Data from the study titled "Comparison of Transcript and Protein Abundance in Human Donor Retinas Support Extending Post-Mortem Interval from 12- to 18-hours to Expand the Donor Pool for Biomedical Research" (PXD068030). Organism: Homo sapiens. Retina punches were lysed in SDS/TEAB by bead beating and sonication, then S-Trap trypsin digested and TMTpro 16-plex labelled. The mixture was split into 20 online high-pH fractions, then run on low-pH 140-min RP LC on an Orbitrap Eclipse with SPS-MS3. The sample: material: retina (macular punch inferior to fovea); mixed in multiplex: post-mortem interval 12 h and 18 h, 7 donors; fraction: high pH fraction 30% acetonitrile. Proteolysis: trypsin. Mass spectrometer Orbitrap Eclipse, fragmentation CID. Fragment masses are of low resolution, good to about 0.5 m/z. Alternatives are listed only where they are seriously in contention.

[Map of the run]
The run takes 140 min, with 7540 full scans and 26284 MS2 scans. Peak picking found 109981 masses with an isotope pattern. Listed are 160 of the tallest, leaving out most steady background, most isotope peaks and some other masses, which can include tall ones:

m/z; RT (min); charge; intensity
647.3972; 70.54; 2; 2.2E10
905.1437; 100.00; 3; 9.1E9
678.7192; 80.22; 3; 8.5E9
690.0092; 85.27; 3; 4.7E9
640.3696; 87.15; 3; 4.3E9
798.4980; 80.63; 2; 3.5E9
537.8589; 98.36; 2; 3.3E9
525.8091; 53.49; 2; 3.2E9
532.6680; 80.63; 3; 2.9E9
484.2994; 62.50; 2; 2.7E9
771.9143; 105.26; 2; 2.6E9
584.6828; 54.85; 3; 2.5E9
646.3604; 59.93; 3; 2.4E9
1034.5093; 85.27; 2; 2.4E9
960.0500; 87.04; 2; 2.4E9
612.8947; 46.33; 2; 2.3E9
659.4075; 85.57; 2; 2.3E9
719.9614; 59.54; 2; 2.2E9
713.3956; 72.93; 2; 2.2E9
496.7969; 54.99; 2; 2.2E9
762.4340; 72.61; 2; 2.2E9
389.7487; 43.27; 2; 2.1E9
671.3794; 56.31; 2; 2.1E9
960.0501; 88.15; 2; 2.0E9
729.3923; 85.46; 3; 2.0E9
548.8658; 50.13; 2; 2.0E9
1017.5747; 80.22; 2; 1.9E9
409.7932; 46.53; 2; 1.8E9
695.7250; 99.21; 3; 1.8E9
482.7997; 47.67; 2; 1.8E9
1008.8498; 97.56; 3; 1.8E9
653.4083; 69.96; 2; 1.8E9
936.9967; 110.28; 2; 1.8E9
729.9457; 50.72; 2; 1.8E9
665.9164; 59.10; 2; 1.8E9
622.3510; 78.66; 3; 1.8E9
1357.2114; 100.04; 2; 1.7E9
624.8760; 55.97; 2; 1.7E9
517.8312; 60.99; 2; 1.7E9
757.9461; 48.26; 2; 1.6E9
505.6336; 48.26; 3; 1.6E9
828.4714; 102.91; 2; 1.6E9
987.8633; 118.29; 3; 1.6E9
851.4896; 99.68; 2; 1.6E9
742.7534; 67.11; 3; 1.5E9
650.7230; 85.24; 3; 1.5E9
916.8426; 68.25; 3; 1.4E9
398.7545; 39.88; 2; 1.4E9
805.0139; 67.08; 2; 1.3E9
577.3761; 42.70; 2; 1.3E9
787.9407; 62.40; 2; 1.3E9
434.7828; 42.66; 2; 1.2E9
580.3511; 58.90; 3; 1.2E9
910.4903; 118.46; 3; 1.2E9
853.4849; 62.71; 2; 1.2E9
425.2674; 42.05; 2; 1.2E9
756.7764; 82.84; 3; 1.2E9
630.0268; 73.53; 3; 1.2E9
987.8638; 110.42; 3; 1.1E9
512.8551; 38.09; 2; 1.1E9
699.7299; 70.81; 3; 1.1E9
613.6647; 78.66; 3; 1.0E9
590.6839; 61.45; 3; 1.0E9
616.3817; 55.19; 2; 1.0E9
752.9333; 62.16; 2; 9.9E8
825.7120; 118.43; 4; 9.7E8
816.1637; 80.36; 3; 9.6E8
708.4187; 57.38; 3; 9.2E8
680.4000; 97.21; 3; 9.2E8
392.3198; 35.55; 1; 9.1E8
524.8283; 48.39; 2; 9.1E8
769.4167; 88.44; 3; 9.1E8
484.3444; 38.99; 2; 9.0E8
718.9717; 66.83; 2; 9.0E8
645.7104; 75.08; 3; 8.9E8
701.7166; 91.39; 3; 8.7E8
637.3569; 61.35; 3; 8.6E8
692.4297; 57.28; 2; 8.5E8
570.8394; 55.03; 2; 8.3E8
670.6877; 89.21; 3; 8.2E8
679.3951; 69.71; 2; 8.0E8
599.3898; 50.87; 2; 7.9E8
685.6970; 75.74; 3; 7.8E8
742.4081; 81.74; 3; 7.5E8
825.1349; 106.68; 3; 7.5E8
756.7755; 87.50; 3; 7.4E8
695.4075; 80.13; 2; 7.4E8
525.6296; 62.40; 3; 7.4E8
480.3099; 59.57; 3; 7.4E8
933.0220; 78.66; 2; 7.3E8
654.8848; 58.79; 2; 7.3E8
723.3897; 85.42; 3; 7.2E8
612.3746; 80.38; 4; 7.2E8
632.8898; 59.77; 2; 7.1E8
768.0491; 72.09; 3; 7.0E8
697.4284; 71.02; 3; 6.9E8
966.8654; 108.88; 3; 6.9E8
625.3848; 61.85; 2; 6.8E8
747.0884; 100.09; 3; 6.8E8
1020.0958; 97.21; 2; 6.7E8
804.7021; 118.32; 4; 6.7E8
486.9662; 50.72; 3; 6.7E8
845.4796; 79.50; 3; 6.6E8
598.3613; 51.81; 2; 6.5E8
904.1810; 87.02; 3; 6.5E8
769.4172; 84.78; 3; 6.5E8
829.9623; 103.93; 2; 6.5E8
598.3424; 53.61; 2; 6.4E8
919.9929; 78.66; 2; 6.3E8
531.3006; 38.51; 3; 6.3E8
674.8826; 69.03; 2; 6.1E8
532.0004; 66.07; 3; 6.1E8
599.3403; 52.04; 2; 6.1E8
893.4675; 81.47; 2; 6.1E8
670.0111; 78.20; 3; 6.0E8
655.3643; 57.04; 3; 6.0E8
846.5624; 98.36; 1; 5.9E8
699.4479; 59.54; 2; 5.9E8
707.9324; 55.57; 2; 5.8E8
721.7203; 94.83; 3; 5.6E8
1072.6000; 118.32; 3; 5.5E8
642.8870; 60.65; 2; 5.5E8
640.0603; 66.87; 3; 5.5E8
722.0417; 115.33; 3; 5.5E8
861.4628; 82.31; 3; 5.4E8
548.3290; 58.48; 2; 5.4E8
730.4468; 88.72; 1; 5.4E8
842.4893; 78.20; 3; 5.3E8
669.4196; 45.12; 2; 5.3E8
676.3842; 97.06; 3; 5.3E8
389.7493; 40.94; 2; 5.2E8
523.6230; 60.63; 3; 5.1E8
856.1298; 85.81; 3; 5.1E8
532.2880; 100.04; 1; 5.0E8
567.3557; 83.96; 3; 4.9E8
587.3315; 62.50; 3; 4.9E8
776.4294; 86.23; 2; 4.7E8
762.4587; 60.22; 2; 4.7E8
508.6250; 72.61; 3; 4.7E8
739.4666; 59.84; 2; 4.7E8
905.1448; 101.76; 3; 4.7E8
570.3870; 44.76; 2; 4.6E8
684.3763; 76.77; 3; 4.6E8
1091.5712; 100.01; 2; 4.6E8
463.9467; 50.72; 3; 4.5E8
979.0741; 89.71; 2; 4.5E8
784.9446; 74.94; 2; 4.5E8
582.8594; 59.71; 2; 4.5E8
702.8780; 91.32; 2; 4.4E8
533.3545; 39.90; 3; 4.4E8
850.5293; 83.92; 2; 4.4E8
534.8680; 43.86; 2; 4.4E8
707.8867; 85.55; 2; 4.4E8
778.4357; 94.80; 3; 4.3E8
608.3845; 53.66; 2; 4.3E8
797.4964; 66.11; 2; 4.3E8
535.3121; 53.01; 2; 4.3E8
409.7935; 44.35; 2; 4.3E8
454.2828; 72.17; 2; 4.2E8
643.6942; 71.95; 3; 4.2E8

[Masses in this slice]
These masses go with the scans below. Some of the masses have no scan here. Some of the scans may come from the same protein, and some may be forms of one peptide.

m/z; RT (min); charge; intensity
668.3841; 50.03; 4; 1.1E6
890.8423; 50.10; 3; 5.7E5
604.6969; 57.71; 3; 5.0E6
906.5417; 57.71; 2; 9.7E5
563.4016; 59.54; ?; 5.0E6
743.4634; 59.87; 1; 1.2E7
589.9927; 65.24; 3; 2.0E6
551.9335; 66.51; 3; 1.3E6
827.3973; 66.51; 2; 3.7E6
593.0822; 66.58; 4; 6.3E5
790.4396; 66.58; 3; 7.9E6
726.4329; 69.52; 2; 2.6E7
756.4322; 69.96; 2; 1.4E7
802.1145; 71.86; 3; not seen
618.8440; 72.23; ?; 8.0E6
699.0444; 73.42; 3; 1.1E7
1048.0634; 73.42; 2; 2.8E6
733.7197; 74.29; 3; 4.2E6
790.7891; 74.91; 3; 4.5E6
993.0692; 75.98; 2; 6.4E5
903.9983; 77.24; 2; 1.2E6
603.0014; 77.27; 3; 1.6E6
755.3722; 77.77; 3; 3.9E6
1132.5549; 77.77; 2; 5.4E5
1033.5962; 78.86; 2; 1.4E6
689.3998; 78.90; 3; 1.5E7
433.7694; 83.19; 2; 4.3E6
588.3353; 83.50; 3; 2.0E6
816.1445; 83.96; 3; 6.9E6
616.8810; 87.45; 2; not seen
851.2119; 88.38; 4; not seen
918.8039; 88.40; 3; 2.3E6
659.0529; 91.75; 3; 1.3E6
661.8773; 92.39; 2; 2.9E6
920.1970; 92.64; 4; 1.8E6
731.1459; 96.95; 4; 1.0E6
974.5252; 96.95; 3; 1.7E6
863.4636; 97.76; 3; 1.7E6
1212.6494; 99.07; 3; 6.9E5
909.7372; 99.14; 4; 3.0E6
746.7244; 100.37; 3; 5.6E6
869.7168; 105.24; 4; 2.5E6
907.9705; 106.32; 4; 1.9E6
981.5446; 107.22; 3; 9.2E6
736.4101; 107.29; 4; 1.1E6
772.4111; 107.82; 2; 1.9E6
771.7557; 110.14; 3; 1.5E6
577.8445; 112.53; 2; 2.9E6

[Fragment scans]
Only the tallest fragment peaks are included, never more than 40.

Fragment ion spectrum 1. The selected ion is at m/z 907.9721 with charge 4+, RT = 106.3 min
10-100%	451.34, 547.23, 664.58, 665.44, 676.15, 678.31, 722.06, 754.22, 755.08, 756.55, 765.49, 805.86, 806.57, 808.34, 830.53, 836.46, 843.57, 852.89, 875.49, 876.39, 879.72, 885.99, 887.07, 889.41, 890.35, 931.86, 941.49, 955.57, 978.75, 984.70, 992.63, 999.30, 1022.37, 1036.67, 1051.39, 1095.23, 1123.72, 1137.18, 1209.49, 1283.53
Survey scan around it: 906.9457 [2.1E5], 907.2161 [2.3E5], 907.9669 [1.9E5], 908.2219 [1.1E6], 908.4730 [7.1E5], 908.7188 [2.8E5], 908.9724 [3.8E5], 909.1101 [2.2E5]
Possible peptides: unknown

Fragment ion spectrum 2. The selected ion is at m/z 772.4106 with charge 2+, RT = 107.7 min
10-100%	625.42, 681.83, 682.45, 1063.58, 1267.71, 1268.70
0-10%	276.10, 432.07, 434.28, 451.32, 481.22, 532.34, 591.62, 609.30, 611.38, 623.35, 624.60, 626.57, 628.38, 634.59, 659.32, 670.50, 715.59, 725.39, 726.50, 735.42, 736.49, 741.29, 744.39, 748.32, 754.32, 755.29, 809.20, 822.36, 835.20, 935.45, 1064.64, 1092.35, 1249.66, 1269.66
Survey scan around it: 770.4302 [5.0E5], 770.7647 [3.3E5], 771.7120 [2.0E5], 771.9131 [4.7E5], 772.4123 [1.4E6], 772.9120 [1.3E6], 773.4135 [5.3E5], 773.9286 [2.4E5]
Possible peptides: {"[TMTpro]-EMGLSLQWLY": "90%"}
Source protein: Transferrin receptor protein 1 (TFRC, P02786)
Explained peaks:
y3: 481.22
y4: 609.30
b1: 434.28
b4: 735.42
b5: 822.36
b6: 935.45
b7: 1063.58
b8: 1249.66
b4+i: 736.49
b7+i: 1064.64

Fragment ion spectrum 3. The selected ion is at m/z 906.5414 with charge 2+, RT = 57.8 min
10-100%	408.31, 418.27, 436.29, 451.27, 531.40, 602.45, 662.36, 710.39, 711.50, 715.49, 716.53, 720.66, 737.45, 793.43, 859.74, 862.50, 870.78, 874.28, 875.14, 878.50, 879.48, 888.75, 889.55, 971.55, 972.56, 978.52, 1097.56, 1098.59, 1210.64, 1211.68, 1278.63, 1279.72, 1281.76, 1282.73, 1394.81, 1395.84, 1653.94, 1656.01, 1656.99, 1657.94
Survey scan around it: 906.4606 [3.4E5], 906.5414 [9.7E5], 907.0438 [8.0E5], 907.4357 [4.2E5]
Possible peptides: {"[TMTpro]-LIAIGSSESAQK[TMTpro]": "99%"}
Source protein: N(G),N(G)-dimethylarginine dimethylaminohydrolase 1 (DDAH1, O94760)
Explained peaks:
y1: 451.27
y4: 737.45
y8: 1097.56
y9: 1210.64
y10: 1281.76
y11: 1394.81
b1: 418.27
b2: 531.40
b3: 602.45
b4: 715.49
b4+i: 716.53
y8+i: 1098.59
y10+i: 1282.73
y11+i: 1395.84

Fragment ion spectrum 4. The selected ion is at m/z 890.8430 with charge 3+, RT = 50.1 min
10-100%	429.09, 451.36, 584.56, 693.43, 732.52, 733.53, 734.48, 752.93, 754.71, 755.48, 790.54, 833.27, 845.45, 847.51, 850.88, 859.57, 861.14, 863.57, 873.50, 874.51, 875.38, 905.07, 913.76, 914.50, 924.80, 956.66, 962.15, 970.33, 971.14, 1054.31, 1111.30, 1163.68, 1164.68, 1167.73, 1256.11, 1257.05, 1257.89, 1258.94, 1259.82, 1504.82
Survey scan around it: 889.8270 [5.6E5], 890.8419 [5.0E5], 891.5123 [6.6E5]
Possible peptides: {"[TMTpro]-SQQSK[TMTpro]PQDASC[Carbamidomethyl]LPALK[TMTpro]": "90%"}
Source protein: Presequence protease, mitochondrial (PITRM1, Q5JRX3)
Explained peaks:
y1: 451.36
y4: 732.52
y5: 845.45
y8: 1163.68
b5: 1167.73
b5^2: 584.56
b8^2: 754.71
b10^2: 833.27
b11^2: 913.76
b12^2: 970.33
b14^2: 1054.31
y4+i: 733.53
y8+i: 1164.68

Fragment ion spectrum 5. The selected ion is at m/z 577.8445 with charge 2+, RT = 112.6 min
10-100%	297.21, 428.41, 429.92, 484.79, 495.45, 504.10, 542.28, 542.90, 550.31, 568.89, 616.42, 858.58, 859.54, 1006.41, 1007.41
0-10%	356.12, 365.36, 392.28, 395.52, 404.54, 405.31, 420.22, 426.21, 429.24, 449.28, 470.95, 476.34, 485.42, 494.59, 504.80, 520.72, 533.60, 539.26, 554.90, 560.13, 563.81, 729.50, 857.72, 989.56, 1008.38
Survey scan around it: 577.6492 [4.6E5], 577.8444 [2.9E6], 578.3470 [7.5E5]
Possible peptides: {"[TMTpro]-VLVLEMF": "80%"}
Source protein: Laminin subunit beta-2 (LAMB2, P55268), if the peptide is right
Explained peaks:
y2: 297.21
y3: 426.21
y4: 539.26
b3: 616.42
b4: 729.50
b5: 858.58
b6: 989.56
precursor-18^2: 568.89
b5+i: 859.54

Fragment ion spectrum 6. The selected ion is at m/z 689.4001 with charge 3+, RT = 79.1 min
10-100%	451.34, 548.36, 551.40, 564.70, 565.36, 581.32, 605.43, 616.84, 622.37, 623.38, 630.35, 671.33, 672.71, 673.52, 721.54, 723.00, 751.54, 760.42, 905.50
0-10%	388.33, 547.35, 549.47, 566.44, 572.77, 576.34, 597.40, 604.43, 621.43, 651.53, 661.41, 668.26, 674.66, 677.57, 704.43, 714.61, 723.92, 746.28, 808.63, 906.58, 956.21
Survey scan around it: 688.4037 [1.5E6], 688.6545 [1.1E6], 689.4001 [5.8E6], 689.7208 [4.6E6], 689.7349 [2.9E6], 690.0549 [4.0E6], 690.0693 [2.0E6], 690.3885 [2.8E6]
Possible peptides: {"[TMTpro]-GSVEDIPVMLVGNK[TMTpro]": "99%"}
Source protein: GTP-binding protein Di-Ras1 (DIRAS1, O95057)
Explained peaks:
y1: 451.34
y2: 565.36
y3: 622.37
y4: 721.54
y8^2: 581.32
y11^2: 760.42
b3: 548.36
b6: 905.50
b8^2: 551.40
b9^2: 616.84
b10^2: 673.52
b11^2: 723.00
b12^2: 751.54
b13^2: 808.63
y2-18: 547.35
y3-18: 604.43
y3-17: 605.43
y4-17: 704.43
b3+i: 549.47
y2+i: 566.44
y3+i: 623.38
b6+i: 906.58

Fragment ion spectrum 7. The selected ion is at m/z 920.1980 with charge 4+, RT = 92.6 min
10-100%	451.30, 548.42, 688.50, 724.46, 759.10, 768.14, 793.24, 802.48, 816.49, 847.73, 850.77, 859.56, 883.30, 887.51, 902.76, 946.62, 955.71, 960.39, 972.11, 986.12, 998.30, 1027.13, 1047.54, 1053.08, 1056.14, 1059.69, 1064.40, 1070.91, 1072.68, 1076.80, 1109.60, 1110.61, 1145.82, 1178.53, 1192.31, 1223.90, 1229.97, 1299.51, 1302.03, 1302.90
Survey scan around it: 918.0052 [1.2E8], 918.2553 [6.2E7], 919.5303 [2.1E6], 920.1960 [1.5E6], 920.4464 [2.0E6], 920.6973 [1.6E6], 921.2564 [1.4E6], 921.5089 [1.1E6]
Possible peptides: {"[TMTpro]-YTTFEYPNTISFSC[Carbamidomethyl]NTGFYLN[Deamidated]GADSAK[TMTpro]": "50%"}
Source protein: Beta-2-glycoprotein 1 (APOH, P02749), if the peptide is right
Explained peaks:
y1: 451.30
y4: 724.46
y15^2: 955.71
y17^2: 1072.68
b5: 946.62
b6: 1109.60
b19^2: 1299.51
b6+i: 1110.61

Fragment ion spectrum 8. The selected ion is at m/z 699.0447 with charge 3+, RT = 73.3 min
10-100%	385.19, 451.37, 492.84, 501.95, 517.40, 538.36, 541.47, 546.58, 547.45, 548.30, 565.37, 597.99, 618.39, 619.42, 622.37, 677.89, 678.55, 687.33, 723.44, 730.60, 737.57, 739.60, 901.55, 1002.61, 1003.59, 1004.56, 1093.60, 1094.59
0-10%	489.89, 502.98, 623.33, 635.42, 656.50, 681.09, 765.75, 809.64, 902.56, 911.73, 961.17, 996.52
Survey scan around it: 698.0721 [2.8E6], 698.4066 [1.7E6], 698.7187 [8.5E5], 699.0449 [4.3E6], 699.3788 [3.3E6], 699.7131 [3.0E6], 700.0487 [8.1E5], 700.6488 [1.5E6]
Possible peptides: {"[TMTpro]-LVTPGETPSWTGSGFVR": "99%"}
Source protein: Laminin subunit beta-2 (LAMB2, P55268)
Explained peaks:
y5: 565.37
y6: 622.37
y7: 723.44
y9: 996.52
y10: 1093.60
y10^2: 547.45
y11^2: 597.99
y14^2: 739.60
b2: 517.40
b3: 618.39
b6: 901.55
b7: 1002.61
b7^2: 501.95
b10^2: 687.33
b11^2: 737.57
b13^2: 809.64
b15^2: 911.73
b16^2: 961.17
y9-18^2: 489.89
y10-18^2: 538.36
b8-18^2: 541.47
b10-18^2: 677.89
b3+i: 619.42
y6+i: 623.33
b6+i: 902.56
b7+i: 1003.59
y10+i: 1094.59

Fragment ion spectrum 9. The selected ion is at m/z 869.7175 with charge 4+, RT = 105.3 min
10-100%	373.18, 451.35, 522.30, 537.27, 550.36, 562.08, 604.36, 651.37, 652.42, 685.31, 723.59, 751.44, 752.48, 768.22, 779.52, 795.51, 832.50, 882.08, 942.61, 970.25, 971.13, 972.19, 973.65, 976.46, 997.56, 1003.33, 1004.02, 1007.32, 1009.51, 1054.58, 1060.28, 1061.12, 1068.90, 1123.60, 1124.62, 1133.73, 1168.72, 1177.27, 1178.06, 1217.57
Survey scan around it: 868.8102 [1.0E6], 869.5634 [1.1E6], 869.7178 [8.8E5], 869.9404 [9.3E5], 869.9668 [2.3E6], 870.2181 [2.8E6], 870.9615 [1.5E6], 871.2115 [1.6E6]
Possible peptides: {"[TMTpro]-EAVFPFQPGSVAEVC[Carbamidomethyl]ITFDQANLTVK[TMTpro]": "90%"}
Source protein: Galectin-1 (LGALS1, P09382)
Explained peaks:
y1: 451.35
y2: 550.36
y3: 651.37
y15^2: 1007.32
y19^2: 1177.27
b3: 604.36
b4: 751.44
b7: 1123.60
b13^2: 832.50
b14^2: 882.08
b17^2: 1068.90
b16-18^2: 1009.51
b17-18^2: 1060.28
b18-18^2: 1133.73
y3+i: 652.42
b4+i: 752.48
b7+i: 1124.62

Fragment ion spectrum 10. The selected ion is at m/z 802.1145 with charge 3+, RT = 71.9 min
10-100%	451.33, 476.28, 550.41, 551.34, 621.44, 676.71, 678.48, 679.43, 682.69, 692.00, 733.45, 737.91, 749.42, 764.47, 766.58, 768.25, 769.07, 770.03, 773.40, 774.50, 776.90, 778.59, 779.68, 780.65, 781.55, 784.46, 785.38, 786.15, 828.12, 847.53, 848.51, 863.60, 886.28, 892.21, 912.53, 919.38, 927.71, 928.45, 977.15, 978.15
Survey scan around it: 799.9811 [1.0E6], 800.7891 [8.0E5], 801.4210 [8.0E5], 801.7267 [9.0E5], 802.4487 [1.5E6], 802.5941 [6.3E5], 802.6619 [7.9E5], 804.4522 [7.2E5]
Possible peptides: {"[TMTpro]-EFTVC[Carbamidomethyl]SIGTANAVAGAVK[TMTpro] isolated at M+1": "99%"}
Source protein: Nuclear pore complex protein Nup160 (NUP160, Q12769)
Explained peaks:
y1: 451.33
y2: 550.41
y3: 621.44
y4: 678.48
y5: 749.42
y6: 848.51
b12^2: 778.59
b13^2: 828.12
b14^2: 863.60
b15^2: 892.21
b16^2: 927.71
b17^2: 977.15
y2+i: 551.34
y4+i: 679.43

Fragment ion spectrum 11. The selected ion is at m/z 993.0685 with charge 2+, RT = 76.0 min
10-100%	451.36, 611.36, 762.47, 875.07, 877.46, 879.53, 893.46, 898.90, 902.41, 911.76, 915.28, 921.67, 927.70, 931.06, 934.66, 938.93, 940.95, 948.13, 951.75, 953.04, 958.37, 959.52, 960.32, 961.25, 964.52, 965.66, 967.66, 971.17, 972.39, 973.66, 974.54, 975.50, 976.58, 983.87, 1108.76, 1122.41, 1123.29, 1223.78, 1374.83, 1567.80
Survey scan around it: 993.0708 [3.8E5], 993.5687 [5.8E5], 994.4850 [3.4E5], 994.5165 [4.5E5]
Possible peptides: {"[TMTpro]-LASADDIGTLIC[Carbamidomethyl]K[TMTpro]": "99%"}
Source protein: Nucleosome-remodeling factor subunit BPTF (BPTF, Q12830)
Explained peaks:
y1: 451.36
y2: 611.36
y7: 1108.76
y8: 1223.78
y12: 1567.80
b5: 762.47
b6: 877.46
b11: 1374.83
y5-17: 921.67
precursor-18^2: 983.87

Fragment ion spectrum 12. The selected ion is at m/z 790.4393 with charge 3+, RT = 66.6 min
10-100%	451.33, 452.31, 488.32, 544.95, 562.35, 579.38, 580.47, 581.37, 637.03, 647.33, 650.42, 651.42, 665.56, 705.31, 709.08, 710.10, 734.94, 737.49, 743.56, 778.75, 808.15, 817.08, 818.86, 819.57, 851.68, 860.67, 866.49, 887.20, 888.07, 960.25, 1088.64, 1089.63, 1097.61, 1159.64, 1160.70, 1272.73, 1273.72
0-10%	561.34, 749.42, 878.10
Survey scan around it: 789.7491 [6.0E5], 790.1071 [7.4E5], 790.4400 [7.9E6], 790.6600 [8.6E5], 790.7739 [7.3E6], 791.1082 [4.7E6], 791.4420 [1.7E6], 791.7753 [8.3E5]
Relative to scan 3, the neutral mass is about 557.23 Da heavier. The peaks in common include that scan's y1, y4 and y8. Shifted by that mass: scan 3's b2 to 1088.64 (b8 here), b3 to 1159.64 (b9 here), b4 to 1272.73 (b10 here).
Possible peptides: {"[TMTpro]-SMAGPNLIAIGSSESAQK[TMTpro]": "99%"}
Source protein: N(G),N(G)-dimethylarginine dimethylaminohydrolase 1 (DDAH1, O94760)
Explained peaks:
y1: 451.33
y2: 579.38
y3: 650.42
y4: 737.49
y5: 866.49
y8: 1097.61
b7^2: 488.32
b8: 1088.64
b9: 1159.64
b9^2: 580.47
b10: 1272.73
b10^2: 637.03
b11^2: 665.56
b12^2: 709.08
b14^2: 817.08
b15^2: 860.67
b17^2: 960.25
y2-18: 561.34
y2-17: 562.35
b13-18^2: 743.56
b14-18^2: 808.15
b16-18^2: 887.20
b15-18^2 or y14-17^2: 851.68
y1+i: 452.31
b8+i: 1089.63
b9+i: 1160.70
b10+i: 1273.72

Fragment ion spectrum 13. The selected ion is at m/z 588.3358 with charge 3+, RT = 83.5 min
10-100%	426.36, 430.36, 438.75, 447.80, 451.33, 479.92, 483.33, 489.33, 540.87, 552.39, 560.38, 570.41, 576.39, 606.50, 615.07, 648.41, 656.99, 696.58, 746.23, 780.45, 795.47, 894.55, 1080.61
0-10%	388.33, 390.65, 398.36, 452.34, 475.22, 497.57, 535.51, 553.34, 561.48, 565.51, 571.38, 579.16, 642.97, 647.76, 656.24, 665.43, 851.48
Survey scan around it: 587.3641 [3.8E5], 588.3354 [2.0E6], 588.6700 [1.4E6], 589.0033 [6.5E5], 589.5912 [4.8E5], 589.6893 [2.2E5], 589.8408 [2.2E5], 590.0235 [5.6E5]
Possible peptides: {"[TMTpro]-LTEFVADMTK[TMTpro]": "99%"}
Source protein: Nucleosome-remodeling factor subunit BPTF (BPTF, Q12830)
Explained peaks:
y1: 451.33
y2: 552.39
b3: 648.41
b4: 795.47
b4^2: 398.36
b5: 894.55
b5^2: 447.80
b6^2: 483.33
b7: 1080.61
b7^2: 540.87
b8^2: 606.50
b9^2: 656.99
y3-18: 665.43
y4-18: 780.45
y5-18: 851.48
y5-18^2: 426.36
b5-18^2: 438.75
b9-18^2: 647.76
y1+i: 452.34
y2+i: 553.34

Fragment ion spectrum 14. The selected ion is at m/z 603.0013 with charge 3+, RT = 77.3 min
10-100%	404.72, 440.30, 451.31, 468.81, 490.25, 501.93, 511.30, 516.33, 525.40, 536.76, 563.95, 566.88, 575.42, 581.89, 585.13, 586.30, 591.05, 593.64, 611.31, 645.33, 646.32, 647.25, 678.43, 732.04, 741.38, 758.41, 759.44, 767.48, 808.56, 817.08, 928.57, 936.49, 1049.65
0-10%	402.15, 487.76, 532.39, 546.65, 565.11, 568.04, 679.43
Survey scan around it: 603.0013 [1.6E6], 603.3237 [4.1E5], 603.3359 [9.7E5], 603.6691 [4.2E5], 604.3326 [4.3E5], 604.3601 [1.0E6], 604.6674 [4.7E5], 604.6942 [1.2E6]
Possible peptides: {"[TMTpro]-VC[Carbamidomethyl]PFAGILENGAVR": "99%"}
Source protein: Beta-2-glycoprotein 1 (APOH, P02749)
Explained peaks:
y4: 402.15
y5: 516.33
y6: 645.33
y7: 758.41
y9: 928.57
b6: 936.49
b7: 1049.65
b7^2: 525.40
b8^2: 581.89
b11^2: 732.04
b12^2: 767.48
b13^2: 817.08
y7-17: 741.38
y7+i: 759.44

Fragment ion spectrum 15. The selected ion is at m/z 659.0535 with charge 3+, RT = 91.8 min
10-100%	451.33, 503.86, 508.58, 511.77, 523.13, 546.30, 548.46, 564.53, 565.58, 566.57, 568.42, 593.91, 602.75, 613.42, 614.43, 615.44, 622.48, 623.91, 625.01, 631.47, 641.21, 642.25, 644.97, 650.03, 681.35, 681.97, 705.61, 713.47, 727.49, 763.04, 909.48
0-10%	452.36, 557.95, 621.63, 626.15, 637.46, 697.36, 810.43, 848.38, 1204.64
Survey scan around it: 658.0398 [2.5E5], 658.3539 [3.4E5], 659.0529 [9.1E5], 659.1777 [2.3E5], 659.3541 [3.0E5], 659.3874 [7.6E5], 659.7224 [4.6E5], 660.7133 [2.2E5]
Possible peptides: {"[TMTpro]-QIMSELEILYK[TMTpro]": "99%"}
Source protein: Dual specificity mitogen-activated protein kinase kinase 5 (MAP2K5, Q13163)
Explained peaks:
y1: 451.33
y2: 614.43
y3: 727.49
y8^2: 650.03
b2: 546.30
b6^2: 503.86
b7^2: 568.42
b8^2: 625.01
b9^2: 681.35
b10^2: 763.04
y1+i: 452.36
y2+i: 615.44

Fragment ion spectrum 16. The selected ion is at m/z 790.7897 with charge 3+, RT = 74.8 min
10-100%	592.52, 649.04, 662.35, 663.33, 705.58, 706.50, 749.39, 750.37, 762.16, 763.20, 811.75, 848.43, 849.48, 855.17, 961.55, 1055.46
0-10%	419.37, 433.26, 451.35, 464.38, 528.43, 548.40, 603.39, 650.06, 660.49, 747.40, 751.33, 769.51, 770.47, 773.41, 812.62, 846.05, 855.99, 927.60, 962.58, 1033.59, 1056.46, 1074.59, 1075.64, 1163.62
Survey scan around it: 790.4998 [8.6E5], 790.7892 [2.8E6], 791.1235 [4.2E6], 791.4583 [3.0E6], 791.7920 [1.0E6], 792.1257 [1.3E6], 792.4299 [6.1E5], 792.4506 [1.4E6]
Possible peptides: {"[TMTpro]-QLGPQVQQIILVSPM[Oxidation]GVSR": "99%"}
Source protein: General vesicular transport factor p115 (USO1, O60763)
Explained peaks:
y6: 662.35
y7: 749.39
y8: 848.43
y9: 961.55
y10: 1074.59
b1: 433.26
b3: 603.39
b6: 927.60
b8^2: 592.52
b9^2: 649.04
b10^2: 705.58
b11^2: 762.16
b12^2: 811.75
b13^2: 855.17
b13-18^2: 846.05
b17^2 or b7: 1055.46
y6+i: 663.33
y7+i: 750.37
y8+i: 849.48
y9+i: 962.58
y10+i: 1075.64

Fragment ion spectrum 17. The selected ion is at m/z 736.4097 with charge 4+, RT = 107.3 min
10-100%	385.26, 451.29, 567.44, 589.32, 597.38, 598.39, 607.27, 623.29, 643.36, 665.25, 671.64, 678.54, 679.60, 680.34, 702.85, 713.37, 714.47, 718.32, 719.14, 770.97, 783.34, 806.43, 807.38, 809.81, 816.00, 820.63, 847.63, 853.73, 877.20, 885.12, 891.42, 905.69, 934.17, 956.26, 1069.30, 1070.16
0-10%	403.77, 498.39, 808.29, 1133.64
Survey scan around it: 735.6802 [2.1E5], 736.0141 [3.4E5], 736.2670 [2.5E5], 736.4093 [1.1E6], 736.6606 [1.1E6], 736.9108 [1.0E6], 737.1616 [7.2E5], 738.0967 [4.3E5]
Possible peptides: {"[TMTpro]-TGGSAQPETPYSGPGLLIDSLVLLPR": "90%"}
Source protein: Laminin subunit beta-2 (LAMB2, P55268)
Explained peaks:
y3: 385.26
y4: 498.39
y5: 597.38
y17^2: 905.69
y18^2: 956.26
y20^2: 1069.30
b4: 607.27
b6: 806.43
b4-18: 589.32
b6+i: 807.38

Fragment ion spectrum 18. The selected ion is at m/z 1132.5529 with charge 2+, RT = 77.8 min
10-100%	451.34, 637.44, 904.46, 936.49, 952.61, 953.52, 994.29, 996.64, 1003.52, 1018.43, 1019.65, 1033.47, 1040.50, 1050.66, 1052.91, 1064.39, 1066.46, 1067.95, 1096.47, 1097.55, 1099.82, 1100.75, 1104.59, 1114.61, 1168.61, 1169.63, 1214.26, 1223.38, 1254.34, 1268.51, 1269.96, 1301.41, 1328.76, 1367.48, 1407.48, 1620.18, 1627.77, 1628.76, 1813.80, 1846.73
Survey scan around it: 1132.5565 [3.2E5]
Possible peptides: {"[TMTpro]-LFGNMEGDC[Carbamidomethyl]PSDWK[TMTpro]": "90%"}
Source protein: Transferrin receptor protein 1 (TFRC, P02786)
Explained peaks:
y1: 451.34
y2: 637.44
y5: 936.49
y6: 1096.47
y8: 1268.51
y13: 1846.73
b6: 996.64
b8: 1168.61
b9: 1328.76
b12: 1627.77
b13: 1813.80
y6+i: 1097.55
b8+i: 1169.63
b12+i: 1628.76

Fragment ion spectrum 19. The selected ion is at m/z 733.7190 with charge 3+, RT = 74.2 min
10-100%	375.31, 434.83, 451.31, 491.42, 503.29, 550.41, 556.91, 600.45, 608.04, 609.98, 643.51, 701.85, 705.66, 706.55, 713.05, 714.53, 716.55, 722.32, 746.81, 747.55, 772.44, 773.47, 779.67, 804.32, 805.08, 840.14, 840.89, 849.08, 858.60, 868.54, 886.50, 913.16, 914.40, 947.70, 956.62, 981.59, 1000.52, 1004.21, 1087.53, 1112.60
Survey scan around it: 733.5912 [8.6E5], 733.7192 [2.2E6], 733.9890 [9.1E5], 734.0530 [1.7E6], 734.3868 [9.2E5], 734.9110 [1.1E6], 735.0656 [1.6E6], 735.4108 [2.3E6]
Possible peptides: {"[TMTpro]-GTLEYLMSNNPTAQSLR": "99%"}
Source protein: Cytosolic carboxypeptidase 1 (AGTPBP1, Q9UPW5)
Explained peaks:
y3: 375.31
y4: 503.29
y7: 772.44
y8: 886.50
y9: 1000.52
y10: 1087.53
y11^2: 609.98
b5: 868.54
b6: 981.59
b7: 1112.60
b8^2: 600.45
b10^2: 714.53
b13^2: 849.08
b14^2: 913.16
b15^2: 956.62
b13-18^2: 840.14
b15-18^2: 947.70
b16-18^2: 1004.21
y8-18^2 or b5^2: 434.83
y7+i: 773.47

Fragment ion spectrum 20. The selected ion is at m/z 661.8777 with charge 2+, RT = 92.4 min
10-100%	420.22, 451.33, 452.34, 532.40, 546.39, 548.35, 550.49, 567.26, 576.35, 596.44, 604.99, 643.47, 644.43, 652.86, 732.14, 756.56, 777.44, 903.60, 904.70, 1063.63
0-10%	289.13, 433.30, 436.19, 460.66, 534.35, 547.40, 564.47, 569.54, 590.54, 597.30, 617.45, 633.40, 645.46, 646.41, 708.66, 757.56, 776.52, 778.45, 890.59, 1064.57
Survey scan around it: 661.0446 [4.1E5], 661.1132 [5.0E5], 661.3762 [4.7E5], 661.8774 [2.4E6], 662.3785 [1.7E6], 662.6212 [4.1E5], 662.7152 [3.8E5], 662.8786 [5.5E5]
Possible peptides: {"[TMTpro]-QLPIFC[Carbamidomethyl]QL": "99%"}
Source protein: Inverted formin-2 (INF2, Q27J81)
Explained peaks:
y3: 420.22
y4: 567.26
y6: 777.44
y7: 890.59
b1: 433.30
b2: 546.39
b3: 643.47
b4: 756.56
b5: 903.60
b6: 1063.63
precursor-18^2: 652.86
b2+i: 547.40
b3+i: 644.43
b4+i: 757.56
y6+i: 778.45
b5+i: 904.70
b6+i: 1064.57

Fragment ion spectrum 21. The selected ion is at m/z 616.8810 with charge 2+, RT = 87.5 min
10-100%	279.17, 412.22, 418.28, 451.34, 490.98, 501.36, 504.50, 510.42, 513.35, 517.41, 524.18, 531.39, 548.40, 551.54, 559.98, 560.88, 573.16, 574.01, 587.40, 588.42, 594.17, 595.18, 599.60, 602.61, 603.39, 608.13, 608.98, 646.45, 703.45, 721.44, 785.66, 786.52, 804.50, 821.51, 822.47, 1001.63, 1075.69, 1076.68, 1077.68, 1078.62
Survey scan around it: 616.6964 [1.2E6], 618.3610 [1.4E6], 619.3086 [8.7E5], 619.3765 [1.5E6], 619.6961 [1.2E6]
Possible peptides: {"[TMTpro]-ILDLLEGR": "80%", "[TMTpro]-LLDLDALR": "5%"}
Source protein: POC1 centriolar protein homolog B (POC1B, Q8TC44), if the peptide is right
Explained peaks, taking the likeliest candidate:
y5: 587.40
b1: 418.28
b2: 531.39
b3: 646.45
b6: 1001.63
b2-18: 513.35
precursor-18^2: 608.13
y5+i: 588.42

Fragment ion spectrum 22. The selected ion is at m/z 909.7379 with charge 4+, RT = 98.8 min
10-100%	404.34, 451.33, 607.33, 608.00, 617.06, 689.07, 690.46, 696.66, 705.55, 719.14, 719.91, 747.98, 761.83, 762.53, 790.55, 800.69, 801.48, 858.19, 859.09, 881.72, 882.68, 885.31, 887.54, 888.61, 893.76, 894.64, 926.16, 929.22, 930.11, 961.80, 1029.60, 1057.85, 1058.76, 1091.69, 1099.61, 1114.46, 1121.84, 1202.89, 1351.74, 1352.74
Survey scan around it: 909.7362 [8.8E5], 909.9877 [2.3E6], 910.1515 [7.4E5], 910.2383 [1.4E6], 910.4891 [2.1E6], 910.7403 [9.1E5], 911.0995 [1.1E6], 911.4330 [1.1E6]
Possible peptides: {"[TMTpro]-VPEEQPPNTLIGSLAADYGFPDVGHLYK[TMTpro]": "90%"}
Source protein: Protocadherin-1 (PCDH1, Q08174)
Explained peaks:
y1: 451.33
y8^2: 617.06
y9^2: 690.46
y10^2: 719.14
y11^2: 800.69
y12^2: 858.19
y13^2: 893.76
y14^2: 929.22
y17^2: 1057.85
y18^2: 1114.46
b1: 404.34
b5: 887.54
b12^2: 790.55
b15^2: 926.16
b16^2: 961.80
b20^2: 1202.89
b14-18^2: 881.72
b18-18^2: 1091.69
y17^3 or b10^2: 705.55
b5+i: 888.61

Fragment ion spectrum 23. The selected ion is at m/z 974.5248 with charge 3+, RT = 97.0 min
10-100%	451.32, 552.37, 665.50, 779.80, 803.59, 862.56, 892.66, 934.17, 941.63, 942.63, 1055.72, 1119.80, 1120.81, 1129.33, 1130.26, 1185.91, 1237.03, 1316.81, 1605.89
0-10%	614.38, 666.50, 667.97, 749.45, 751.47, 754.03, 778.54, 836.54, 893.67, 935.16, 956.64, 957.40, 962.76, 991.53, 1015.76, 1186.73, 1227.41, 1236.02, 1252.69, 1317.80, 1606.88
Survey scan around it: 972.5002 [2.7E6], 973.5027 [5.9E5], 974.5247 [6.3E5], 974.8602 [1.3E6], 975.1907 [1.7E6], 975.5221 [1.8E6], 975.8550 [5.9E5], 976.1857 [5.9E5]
Possible peptides: {"[TMTpro]-AEMIIEQNTDGVNFYNILTK[TMTpro]": "99%"}
Source protein: Retinoid-inducible serine carboxypeptidase (SCPEP1, Q9HB40)
Explained peaks:
y1: 451.32
y2: 552.37
y3: 665.50
y4: 778.54
y5: 892.66
y6: 1055.72
y8: 1316.81
b4: 749.45
b5: 862.56
b6: 991.53
b7: 1119.80
b9^2: 667.97
b11^2: 754.03
b12: 1605.89
b12^2: 803.59
b14^2: 934.17
b15^2: 1015.76
b17^2: 1129.33
b18^2: 1185.91
b19^2: 1236.02
b19-18^2: 1227.41
y3+i: 666.50
y5+i: 893.67
b12+i: 1606.88

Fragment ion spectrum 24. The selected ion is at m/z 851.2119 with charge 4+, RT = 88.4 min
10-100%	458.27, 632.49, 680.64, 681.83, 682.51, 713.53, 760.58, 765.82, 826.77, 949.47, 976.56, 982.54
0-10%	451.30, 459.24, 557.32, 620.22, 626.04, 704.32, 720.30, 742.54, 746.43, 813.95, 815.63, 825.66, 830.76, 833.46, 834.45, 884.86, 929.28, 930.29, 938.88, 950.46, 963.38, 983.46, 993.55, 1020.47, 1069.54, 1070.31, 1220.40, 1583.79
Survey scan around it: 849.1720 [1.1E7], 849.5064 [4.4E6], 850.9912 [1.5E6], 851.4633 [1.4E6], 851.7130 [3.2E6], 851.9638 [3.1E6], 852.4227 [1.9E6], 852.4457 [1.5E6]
Possible peptides: {"[TMTpro]-K[TMTpro]DGLGLAVPAPTFYVSDVENYVGPER": "90%"}
Source protein: Lysine-specific demethylase PHF2 (PHF2, O75151)
Explained peaks:
y4: 458.27
y5: 557.32
y6: 720.30
y8: 963.38
b7^2: 632.49
b8^2: 681.83
b10^2: 765.82
b13^2: 938.88
b15^2: 1069.54
b18^2: 1220.40
y4+i: 459.24

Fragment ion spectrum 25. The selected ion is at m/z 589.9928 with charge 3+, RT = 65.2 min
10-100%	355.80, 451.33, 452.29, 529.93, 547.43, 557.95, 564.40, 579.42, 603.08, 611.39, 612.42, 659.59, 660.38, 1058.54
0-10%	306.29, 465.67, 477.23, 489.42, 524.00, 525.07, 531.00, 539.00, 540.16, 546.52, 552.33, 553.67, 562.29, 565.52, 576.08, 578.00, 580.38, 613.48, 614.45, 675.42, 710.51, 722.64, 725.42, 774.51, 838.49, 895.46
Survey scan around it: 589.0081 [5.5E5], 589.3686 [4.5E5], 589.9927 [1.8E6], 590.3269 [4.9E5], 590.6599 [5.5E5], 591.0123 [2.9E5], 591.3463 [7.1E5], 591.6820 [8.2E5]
Possible peptides: {"[TMTpro]-GDTFIGYVC[Carbamidomethyl]K[TMTpro]": "99%"}
Source protein: EGF-like repeat and discoidin I-like domain-containing protein 3 (EDIL3, O43854)
Explained peaks:
y1: 451.33
y2: 611.39
y2^2: 306.29
y3: 710.51
y3^2: 355.80
y5^2: 465.67
b2: 477.23
b4: 725.42
b5: 838.49
b6: 895.46
b7: 1058.54
b7^2: 529.93
b8^2: 579.42
b9^2: 659.59
y1+i: 452.29
y2+i: 612.42

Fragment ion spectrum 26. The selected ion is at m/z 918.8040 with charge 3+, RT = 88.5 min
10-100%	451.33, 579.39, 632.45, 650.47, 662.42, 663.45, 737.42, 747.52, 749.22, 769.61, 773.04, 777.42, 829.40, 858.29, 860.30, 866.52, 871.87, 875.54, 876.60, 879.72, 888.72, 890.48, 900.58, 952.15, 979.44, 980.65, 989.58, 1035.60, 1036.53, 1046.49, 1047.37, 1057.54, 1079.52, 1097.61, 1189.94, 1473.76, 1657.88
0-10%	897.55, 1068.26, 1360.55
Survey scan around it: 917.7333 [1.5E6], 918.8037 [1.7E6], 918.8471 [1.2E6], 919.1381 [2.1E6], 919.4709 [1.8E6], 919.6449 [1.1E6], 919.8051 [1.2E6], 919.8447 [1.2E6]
Against scan 12, this peptide measures about 385.09 Da heavier. Shared peaks include that scan's y1, y2, y3, y5 and y8. Moved by the same mass, divided by the ion's charge: that scan's b8 to 1473.76 (b11 here), b9^2 to 773.04 (b12^2 here), b10 to 1657.88 (b13 here), b10^2 to 829.40 (b13^2 here), b11^2 to 858.29 (b14^2 here).
Possible peptides: {"[TMTpro]-SFC[Trioxidation]SMAGPNLIAIGSSESAQK[TMTpro]": "85%"}
Source protein: N(G),N(G)-dimethylarginine dimethylaminohydrolase 1 (DDAH1, O94760)
Explained peaks:
y1: 451.33
y2: 579.39
y3: 650.47
y5: 866.52
y8: 1097.61
y14^2: 860.30
y15^2: 888.72
y17^2: 989.58
b4: 777.42
b6: 979.44
b7: 1036.53
b10: 1360.55
b11: 1473.76
b12^2: 773.04
b13: 1657.88
b13^2: 829.40
b14^2: 858.29
y15-18^2: 879.72
b5-18: 890.48
a3: 662.42
y3-18 or y10-18^2: 632.45
y4 or b11^2: 737.42
b19-18^2 or y8-18: 1079.52

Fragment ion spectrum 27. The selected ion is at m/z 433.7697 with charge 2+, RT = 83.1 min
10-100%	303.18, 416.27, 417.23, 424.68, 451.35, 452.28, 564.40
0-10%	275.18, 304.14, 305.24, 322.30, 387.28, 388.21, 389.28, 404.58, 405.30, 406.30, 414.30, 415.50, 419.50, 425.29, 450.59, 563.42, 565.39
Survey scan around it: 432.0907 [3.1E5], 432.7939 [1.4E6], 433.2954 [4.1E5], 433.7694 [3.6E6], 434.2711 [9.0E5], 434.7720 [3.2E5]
Possible peptides: no peptide assigned

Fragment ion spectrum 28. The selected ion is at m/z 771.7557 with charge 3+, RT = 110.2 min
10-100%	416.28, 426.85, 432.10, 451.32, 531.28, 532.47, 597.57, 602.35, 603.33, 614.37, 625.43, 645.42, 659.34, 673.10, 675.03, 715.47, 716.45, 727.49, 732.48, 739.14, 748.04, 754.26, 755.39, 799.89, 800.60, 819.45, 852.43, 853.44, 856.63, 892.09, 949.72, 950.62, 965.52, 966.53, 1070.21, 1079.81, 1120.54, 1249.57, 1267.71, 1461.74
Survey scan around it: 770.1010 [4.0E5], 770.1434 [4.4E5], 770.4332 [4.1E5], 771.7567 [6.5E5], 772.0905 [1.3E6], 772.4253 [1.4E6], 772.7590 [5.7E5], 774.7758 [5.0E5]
Possible peptides: {"[TMTpro]-NLLSSWDEVIHIADQLR": "99%"}
Source protein: Tubulin-specific chaperone E (TBCE, Q15813)
Explained peaks:
y3: 416.28
y4: 531.28
y5: 602.35
y6: 715.47
y7: 852.43
y7^2: 426.85
y8: 965.52
y10^2: 597.57
y12^2: 748.04
b2: 532.47
b3: 645.42
b4: 732.48
b5: 819.45
b7: 1120.54
b8: 1249.57
b8^2: 625.43
b9^2: 675.03
b10: 1461.74
b11^2: 799.89
b12^2: 856.63
b13^2: 892.09
b14^2: 949.72
b16^2: 1070.21
y5+i: 603.33
y6+i: 716.45
y7+i: 853.44
y8+i: 966.53

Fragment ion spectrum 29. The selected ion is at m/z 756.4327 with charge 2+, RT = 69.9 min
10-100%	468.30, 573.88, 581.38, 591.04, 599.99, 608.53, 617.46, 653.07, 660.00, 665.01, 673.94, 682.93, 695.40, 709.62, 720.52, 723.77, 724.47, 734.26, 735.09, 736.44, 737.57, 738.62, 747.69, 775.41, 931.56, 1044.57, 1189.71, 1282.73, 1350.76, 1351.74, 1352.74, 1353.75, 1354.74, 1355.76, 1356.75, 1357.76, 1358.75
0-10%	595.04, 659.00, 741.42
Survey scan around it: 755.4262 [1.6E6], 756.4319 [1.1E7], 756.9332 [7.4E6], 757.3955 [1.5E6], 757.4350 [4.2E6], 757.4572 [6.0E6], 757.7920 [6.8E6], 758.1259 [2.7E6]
Possible peptides: {"[TMTpro]-YLRPPNTSLF": "99%"}
Source protein: Serine/arginine-rich splicing factor 10 (SRSF10, O75494)
Explained peaks:
y7: 775.41
y9: 1044.57
b1: 468.30
b3: 737.57
b7^2: 573.88
b8^2: 617.46
b9^2: 673.94
b3-17: 720.52
a3: 709.62
b2 or y5: 581.38
y8 or b5: 931.56
precursor-18^2: 747.69
b3+i: 738.62

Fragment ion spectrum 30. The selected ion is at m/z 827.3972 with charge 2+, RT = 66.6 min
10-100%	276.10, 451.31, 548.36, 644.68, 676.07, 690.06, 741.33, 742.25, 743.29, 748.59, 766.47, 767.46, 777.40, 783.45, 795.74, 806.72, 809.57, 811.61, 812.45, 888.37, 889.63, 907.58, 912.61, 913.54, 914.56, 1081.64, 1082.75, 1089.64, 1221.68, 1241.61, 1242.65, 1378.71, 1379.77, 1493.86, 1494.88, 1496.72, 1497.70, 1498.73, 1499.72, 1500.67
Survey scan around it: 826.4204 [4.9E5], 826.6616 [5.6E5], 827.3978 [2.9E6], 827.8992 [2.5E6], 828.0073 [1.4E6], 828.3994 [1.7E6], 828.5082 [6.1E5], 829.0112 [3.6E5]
Possible peptides: {"[TMTpro]-GFSGIFPAC[Carbamidomethyl]HPC[Carbamidomethyl]": "99%"}
Source protein: Laminin subunit beta-2 (LAMB2, P55268)
Explained peaks:
y2: 276.10
y6: 741.33
y7: 888.37
b5: 766.47
b6: 913.54
b8: 1081.64
b9: 1241.61
b10: 1378.71
b10^2: 690.06
b5-18: 748.59
y6+i: 742.25
b5+i: 767.46
b6+i: 914.56
b8+i: 1082.75
b10+i: 1379.77

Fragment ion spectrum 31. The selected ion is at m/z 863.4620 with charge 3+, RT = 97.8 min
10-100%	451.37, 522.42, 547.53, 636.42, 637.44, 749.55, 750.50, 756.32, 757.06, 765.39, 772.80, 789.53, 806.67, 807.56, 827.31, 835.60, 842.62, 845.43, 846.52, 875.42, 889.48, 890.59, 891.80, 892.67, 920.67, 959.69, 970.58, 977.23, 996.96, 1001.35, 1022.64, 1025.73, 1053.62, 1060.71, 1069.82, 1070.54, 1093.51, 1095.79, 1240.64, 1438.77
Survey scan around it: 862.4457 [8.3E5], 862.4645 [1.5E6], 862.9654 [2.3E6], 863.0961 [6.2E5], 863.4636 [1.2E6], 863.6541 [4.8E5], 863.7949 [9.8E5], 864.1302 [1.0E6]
Possible peptides: {"[TMTpro]-DPMNLFAFGDVDGVGINAK[TMTpro]": "99%"}
Source protein: NHL repeat-containing protein 2 (NHLRC2, Q8NBF2)
Explained peaks:
y1: 451.37
y2: 522.42
y3: 636.42
y4: 749.55
y5: 806.67
b5: 875.42
b6: 1022.64
b7: 1093.51
b7^2: 547.53
b8: 1240.64
b11^2: 756.32
b13^2: 842.62
b14^2: 891.80
b15^2: 920.67
b16^2: 977.23
b18^2: 1069.82
y5-17: 789.53
b18-18^2 or y8-17: 1060.71
y3+i: 637.44
y4+i: 750.50
y5+i: 807.56

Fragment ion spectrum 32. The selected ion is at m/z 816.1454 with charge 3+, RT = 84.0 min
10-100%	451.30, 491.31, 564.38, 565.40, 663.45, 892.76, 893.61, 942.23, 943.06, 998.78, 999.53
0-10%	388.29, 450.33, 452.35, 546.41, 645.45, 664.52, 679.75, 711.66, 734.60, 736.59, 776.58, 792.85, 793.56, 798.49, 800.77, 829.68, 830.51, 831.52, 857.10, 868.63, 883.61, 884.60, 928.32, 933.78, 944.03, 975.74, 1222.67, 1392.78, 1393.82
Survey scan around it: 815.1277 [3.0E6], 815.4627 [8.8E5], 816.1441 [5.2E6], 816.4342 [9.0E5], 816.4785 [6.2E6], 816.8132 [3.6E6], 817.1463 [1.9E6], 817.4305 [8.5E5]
Possible peptides: {"[TMTpro]-SVPNQPSTNEILQAVLK[TMTpro]": "90%"}
Source protein: Proteasome adapter and scaffold protein ECM29 (ECPAS, Q5VYK3)
Explained peaks:
y1: 451.30
y2: 564.38
y3: 663.45
y4: 734.60
y6: 975.74
b2: 491.31
b5: 830.51
b10^2: 679.75
b11^2: 736.59
b12^2: 792.85
b13^2: 857.10
b14^2: 892.76
b15^2: 942.23
b16^2: 998.78
y2-18: 546.41
y3-18: 645.45
b14-18^2: 883.61
y1+i: 452.35
y2+i: 565.40
y3+i: 664.52
b5+i: 831.52

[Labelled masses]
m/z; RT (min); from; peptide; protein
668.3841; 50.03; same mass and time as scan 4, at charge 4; [TMTpro]-SQQSK[TMTpro]PQDASC[Carbamidomethyl]LPALK[TMTpro]; PITRM1
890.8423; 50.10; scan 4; [TMTpro]-SQQSK[TMTpro]PQDASC[Carbamidomethyl]LPALK[TMTpro]; PITRM1
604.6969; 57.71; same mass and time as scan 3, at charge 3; [TMTpro]-LIAIGSSESAQK[TMTpro]; DDAH1
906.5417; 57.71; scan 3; [TMTpro]-LIAIGSSESAQK[TMTpro]; DDAH1
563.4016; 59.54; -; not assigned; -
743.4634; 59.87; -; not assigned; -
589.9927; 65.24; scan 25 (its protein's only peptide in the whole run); [TMTpro]-GDTFIGYVC[Carbamidomethyl]K[TMTpro]; EDIL3 (rests on one peptide)
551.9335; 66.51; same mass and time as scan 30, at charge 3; [TMTpro]-GFSGIFPAC[Carbamidomethyl]HPC[Carbamidomethyl]; LAMB2
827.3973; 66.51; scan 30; [TMTpro]-GFSGIFPAC[Carbamidomethyl]HPC[Carbamidomethyl]; LAMB2
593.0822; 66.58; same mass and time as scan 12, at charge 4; [TMTpro]-SMAGPNLIAIGSSESAQK[TMTpro]; DDAH1
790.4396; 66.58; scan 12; [TMTpro]-SMAGPNLIAIGSSESAQK[TMTpro]; DDAH1
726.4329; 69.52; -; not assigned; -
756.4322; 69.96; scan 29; [TMTpro]-YLRPPNTSLF; SRSF10
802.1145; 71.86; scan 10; [TMTpro]-EFTVC[Carbamidomethyl]SIGTANAVAGAVK[TMTpro] isolated at M+1; NUP160
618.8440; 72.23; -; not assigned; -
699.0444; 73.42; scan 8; [TMTpro]-LVTPGETPSWTGSGFVR; LAMB2
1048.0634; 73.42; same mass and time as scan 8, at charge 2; [TMTpro]-LVTPGETPSWTGSGFVR; LAMB2
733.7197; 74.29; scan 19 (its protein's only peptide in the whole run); [TMTpro]-GTLEYLMSNNPTAQSLR; AGTPBP1 (rests on one peptide)
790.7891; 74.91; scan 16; [TMTpro]-QLGPQVQQIILVSPM[Oxidation]GVSR; USO1
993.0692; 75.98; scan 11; [TMTpro]-LASADDIGTLIC[Carbamidomethyl]K[TMTpro]; BPTF
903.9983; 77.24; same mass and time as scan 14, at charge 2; [TMTpro]-VC[Carbamidomethyl]PFAGILENGAVR; APOH
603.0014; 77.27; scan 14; [TMTpro]-VC[Carbamidomethyl]PFAGILENGAVR; APOH
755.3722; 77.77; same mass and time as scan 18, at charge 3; [TMTpro]-LFGNMEGDC[Carbamidomethyl]PSDWK[TMTpro]; TFRC
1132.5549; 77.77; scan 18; [TMTpro]-LFGNMEGDC[Carbamidomethyl]PSDWK[TMTpro]; TFRC
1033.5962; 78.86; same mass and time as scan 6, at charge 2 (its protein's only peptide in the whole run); [TMTpro]-GSVEDIPVMLVGNK[TMTpro]; DIRAS1 (rests on one peptide)
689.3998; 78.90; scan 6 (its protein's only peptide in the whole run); [TMTpro]-GSVEDIPVMLVGNK[TMTpro]; DIRAS1 (rests on one peptide)
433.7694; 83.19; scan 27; not assigned; -
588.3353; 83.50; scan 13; [TMTpro]-LTEFVADMTK[TMTpro]; BPTF
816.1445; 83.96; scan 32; [TMTpro]-SVPNQPSTNEILQAVLK[TMTpro]; ECPAS
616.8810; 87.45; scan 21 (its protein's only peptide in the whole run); [TMTpro]-ILDLLEGR (uncertain); POC1B, if the peptide is right (rests on one peptide)
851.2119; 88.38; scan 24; [TMTpro]-K[TMTpro]DGLGLAVPAPTFYVSDVENYVGPER; PHF2
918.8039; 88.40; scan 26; [TMTpro]-SFC[Trioxidation]SMAGPNLIAIGSSESAQK[TMTpro]; DDAH1
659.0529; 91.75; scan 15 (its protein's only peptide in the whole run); [TMTpro]-QIMSELEILYK[TMTpro]; MAP2K5 (rests on one peptide)
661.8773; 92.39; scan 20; [TMTpro]-QLPIFC[Carbamidomethyl]QL; INF2
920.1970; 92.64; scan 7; [TMTpro]-YTTFEYPNTISFSC[Carbamidomethyl]NTGFYLN[Deamidated]GADSAK[TMTpro] (uncertain); APOH, if the peptide is right
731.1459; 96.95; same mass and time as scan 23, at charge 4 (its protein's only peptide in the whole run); [TMTpro]-AEMIIEQNTDGVNFYNILTK[TMTpro]; SCPEP1 (rests on one peptide)
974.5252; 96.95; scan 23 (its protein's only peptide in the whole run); [TMTpro]-AEMIIEQNTDGVNFYNILTK[TMTpro]; SCPEP1 (rests on one peptide)
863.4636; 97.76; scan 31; [TMTpro]-DPMNLFAFGDVDGVGINAK[TMTpro]; NHLRC2
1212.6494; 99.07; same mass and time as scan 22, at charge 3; [TMTpro]-VPEEQPPNTLIGSLAADYGFPDVGHLYK[TMTpro]; PCDH1
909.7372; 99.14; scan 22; [TMTpro]-VPEEQPPNTLIGSLAADYGFPDVGHLYK[TMTpro]; PCDH1
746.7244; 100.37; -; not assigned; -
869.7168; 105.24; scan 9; [TMTpro]-EAVFPFQPGSVAEVC[Carbamidomethyl]ITFDQANLTVK[TMTpro]; LGALS1
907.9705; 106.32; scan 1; not assigned; -
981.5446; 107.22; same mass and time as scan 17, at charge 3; [TMTpro]-TGGSAQPETPYSGPGLLIDSLVLLPR; LAMB2
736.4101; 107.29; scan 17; [TMTpro]-TGGSAQPETPYSGPGLLIDSLVLLPR; LAMB2
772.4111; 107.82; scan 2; [TMTpro]-EMGLSLQWLY; TFRC
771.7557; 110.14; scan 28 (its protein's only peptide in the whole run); [TMTpro]-NLLSSWDEVIHIADQLR; TBCE (rests on one peptide)
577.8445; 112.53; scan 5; [TMTpro]-VLVLEMF (uncertain); LAMB2, if the peptide is right

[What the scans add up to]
- Scans 2 and 18: 2 peptides of Transferrin receptor protein 1 (TFRC, P02786). These scans cover residues 345-358 and 634-643 of its 760 residues.
- Scans 3, 12 and 26: 3 peptides of N(G),N(G)-dimethylarginine dimethylaminohydrolase 1 (DDAH1, O94760). These scans cover residues 176-196 of its 285 residues.
- Scans 8, 17 and 30: 3 peptides of Laminin subunit beta-2 (LAMB2, P55268). These scans cover residues 585-601, 698-723 and 1179-1190 of its 1798 residues. Scan 5 may belong here too.
- Scans 11 and 13: 2 peptides of Nucleosome-remodeling factor subunit BPTF (BPTF, Q12830). These scans cover residues 1346-1358 and 2989-2998 of its 3046 residues.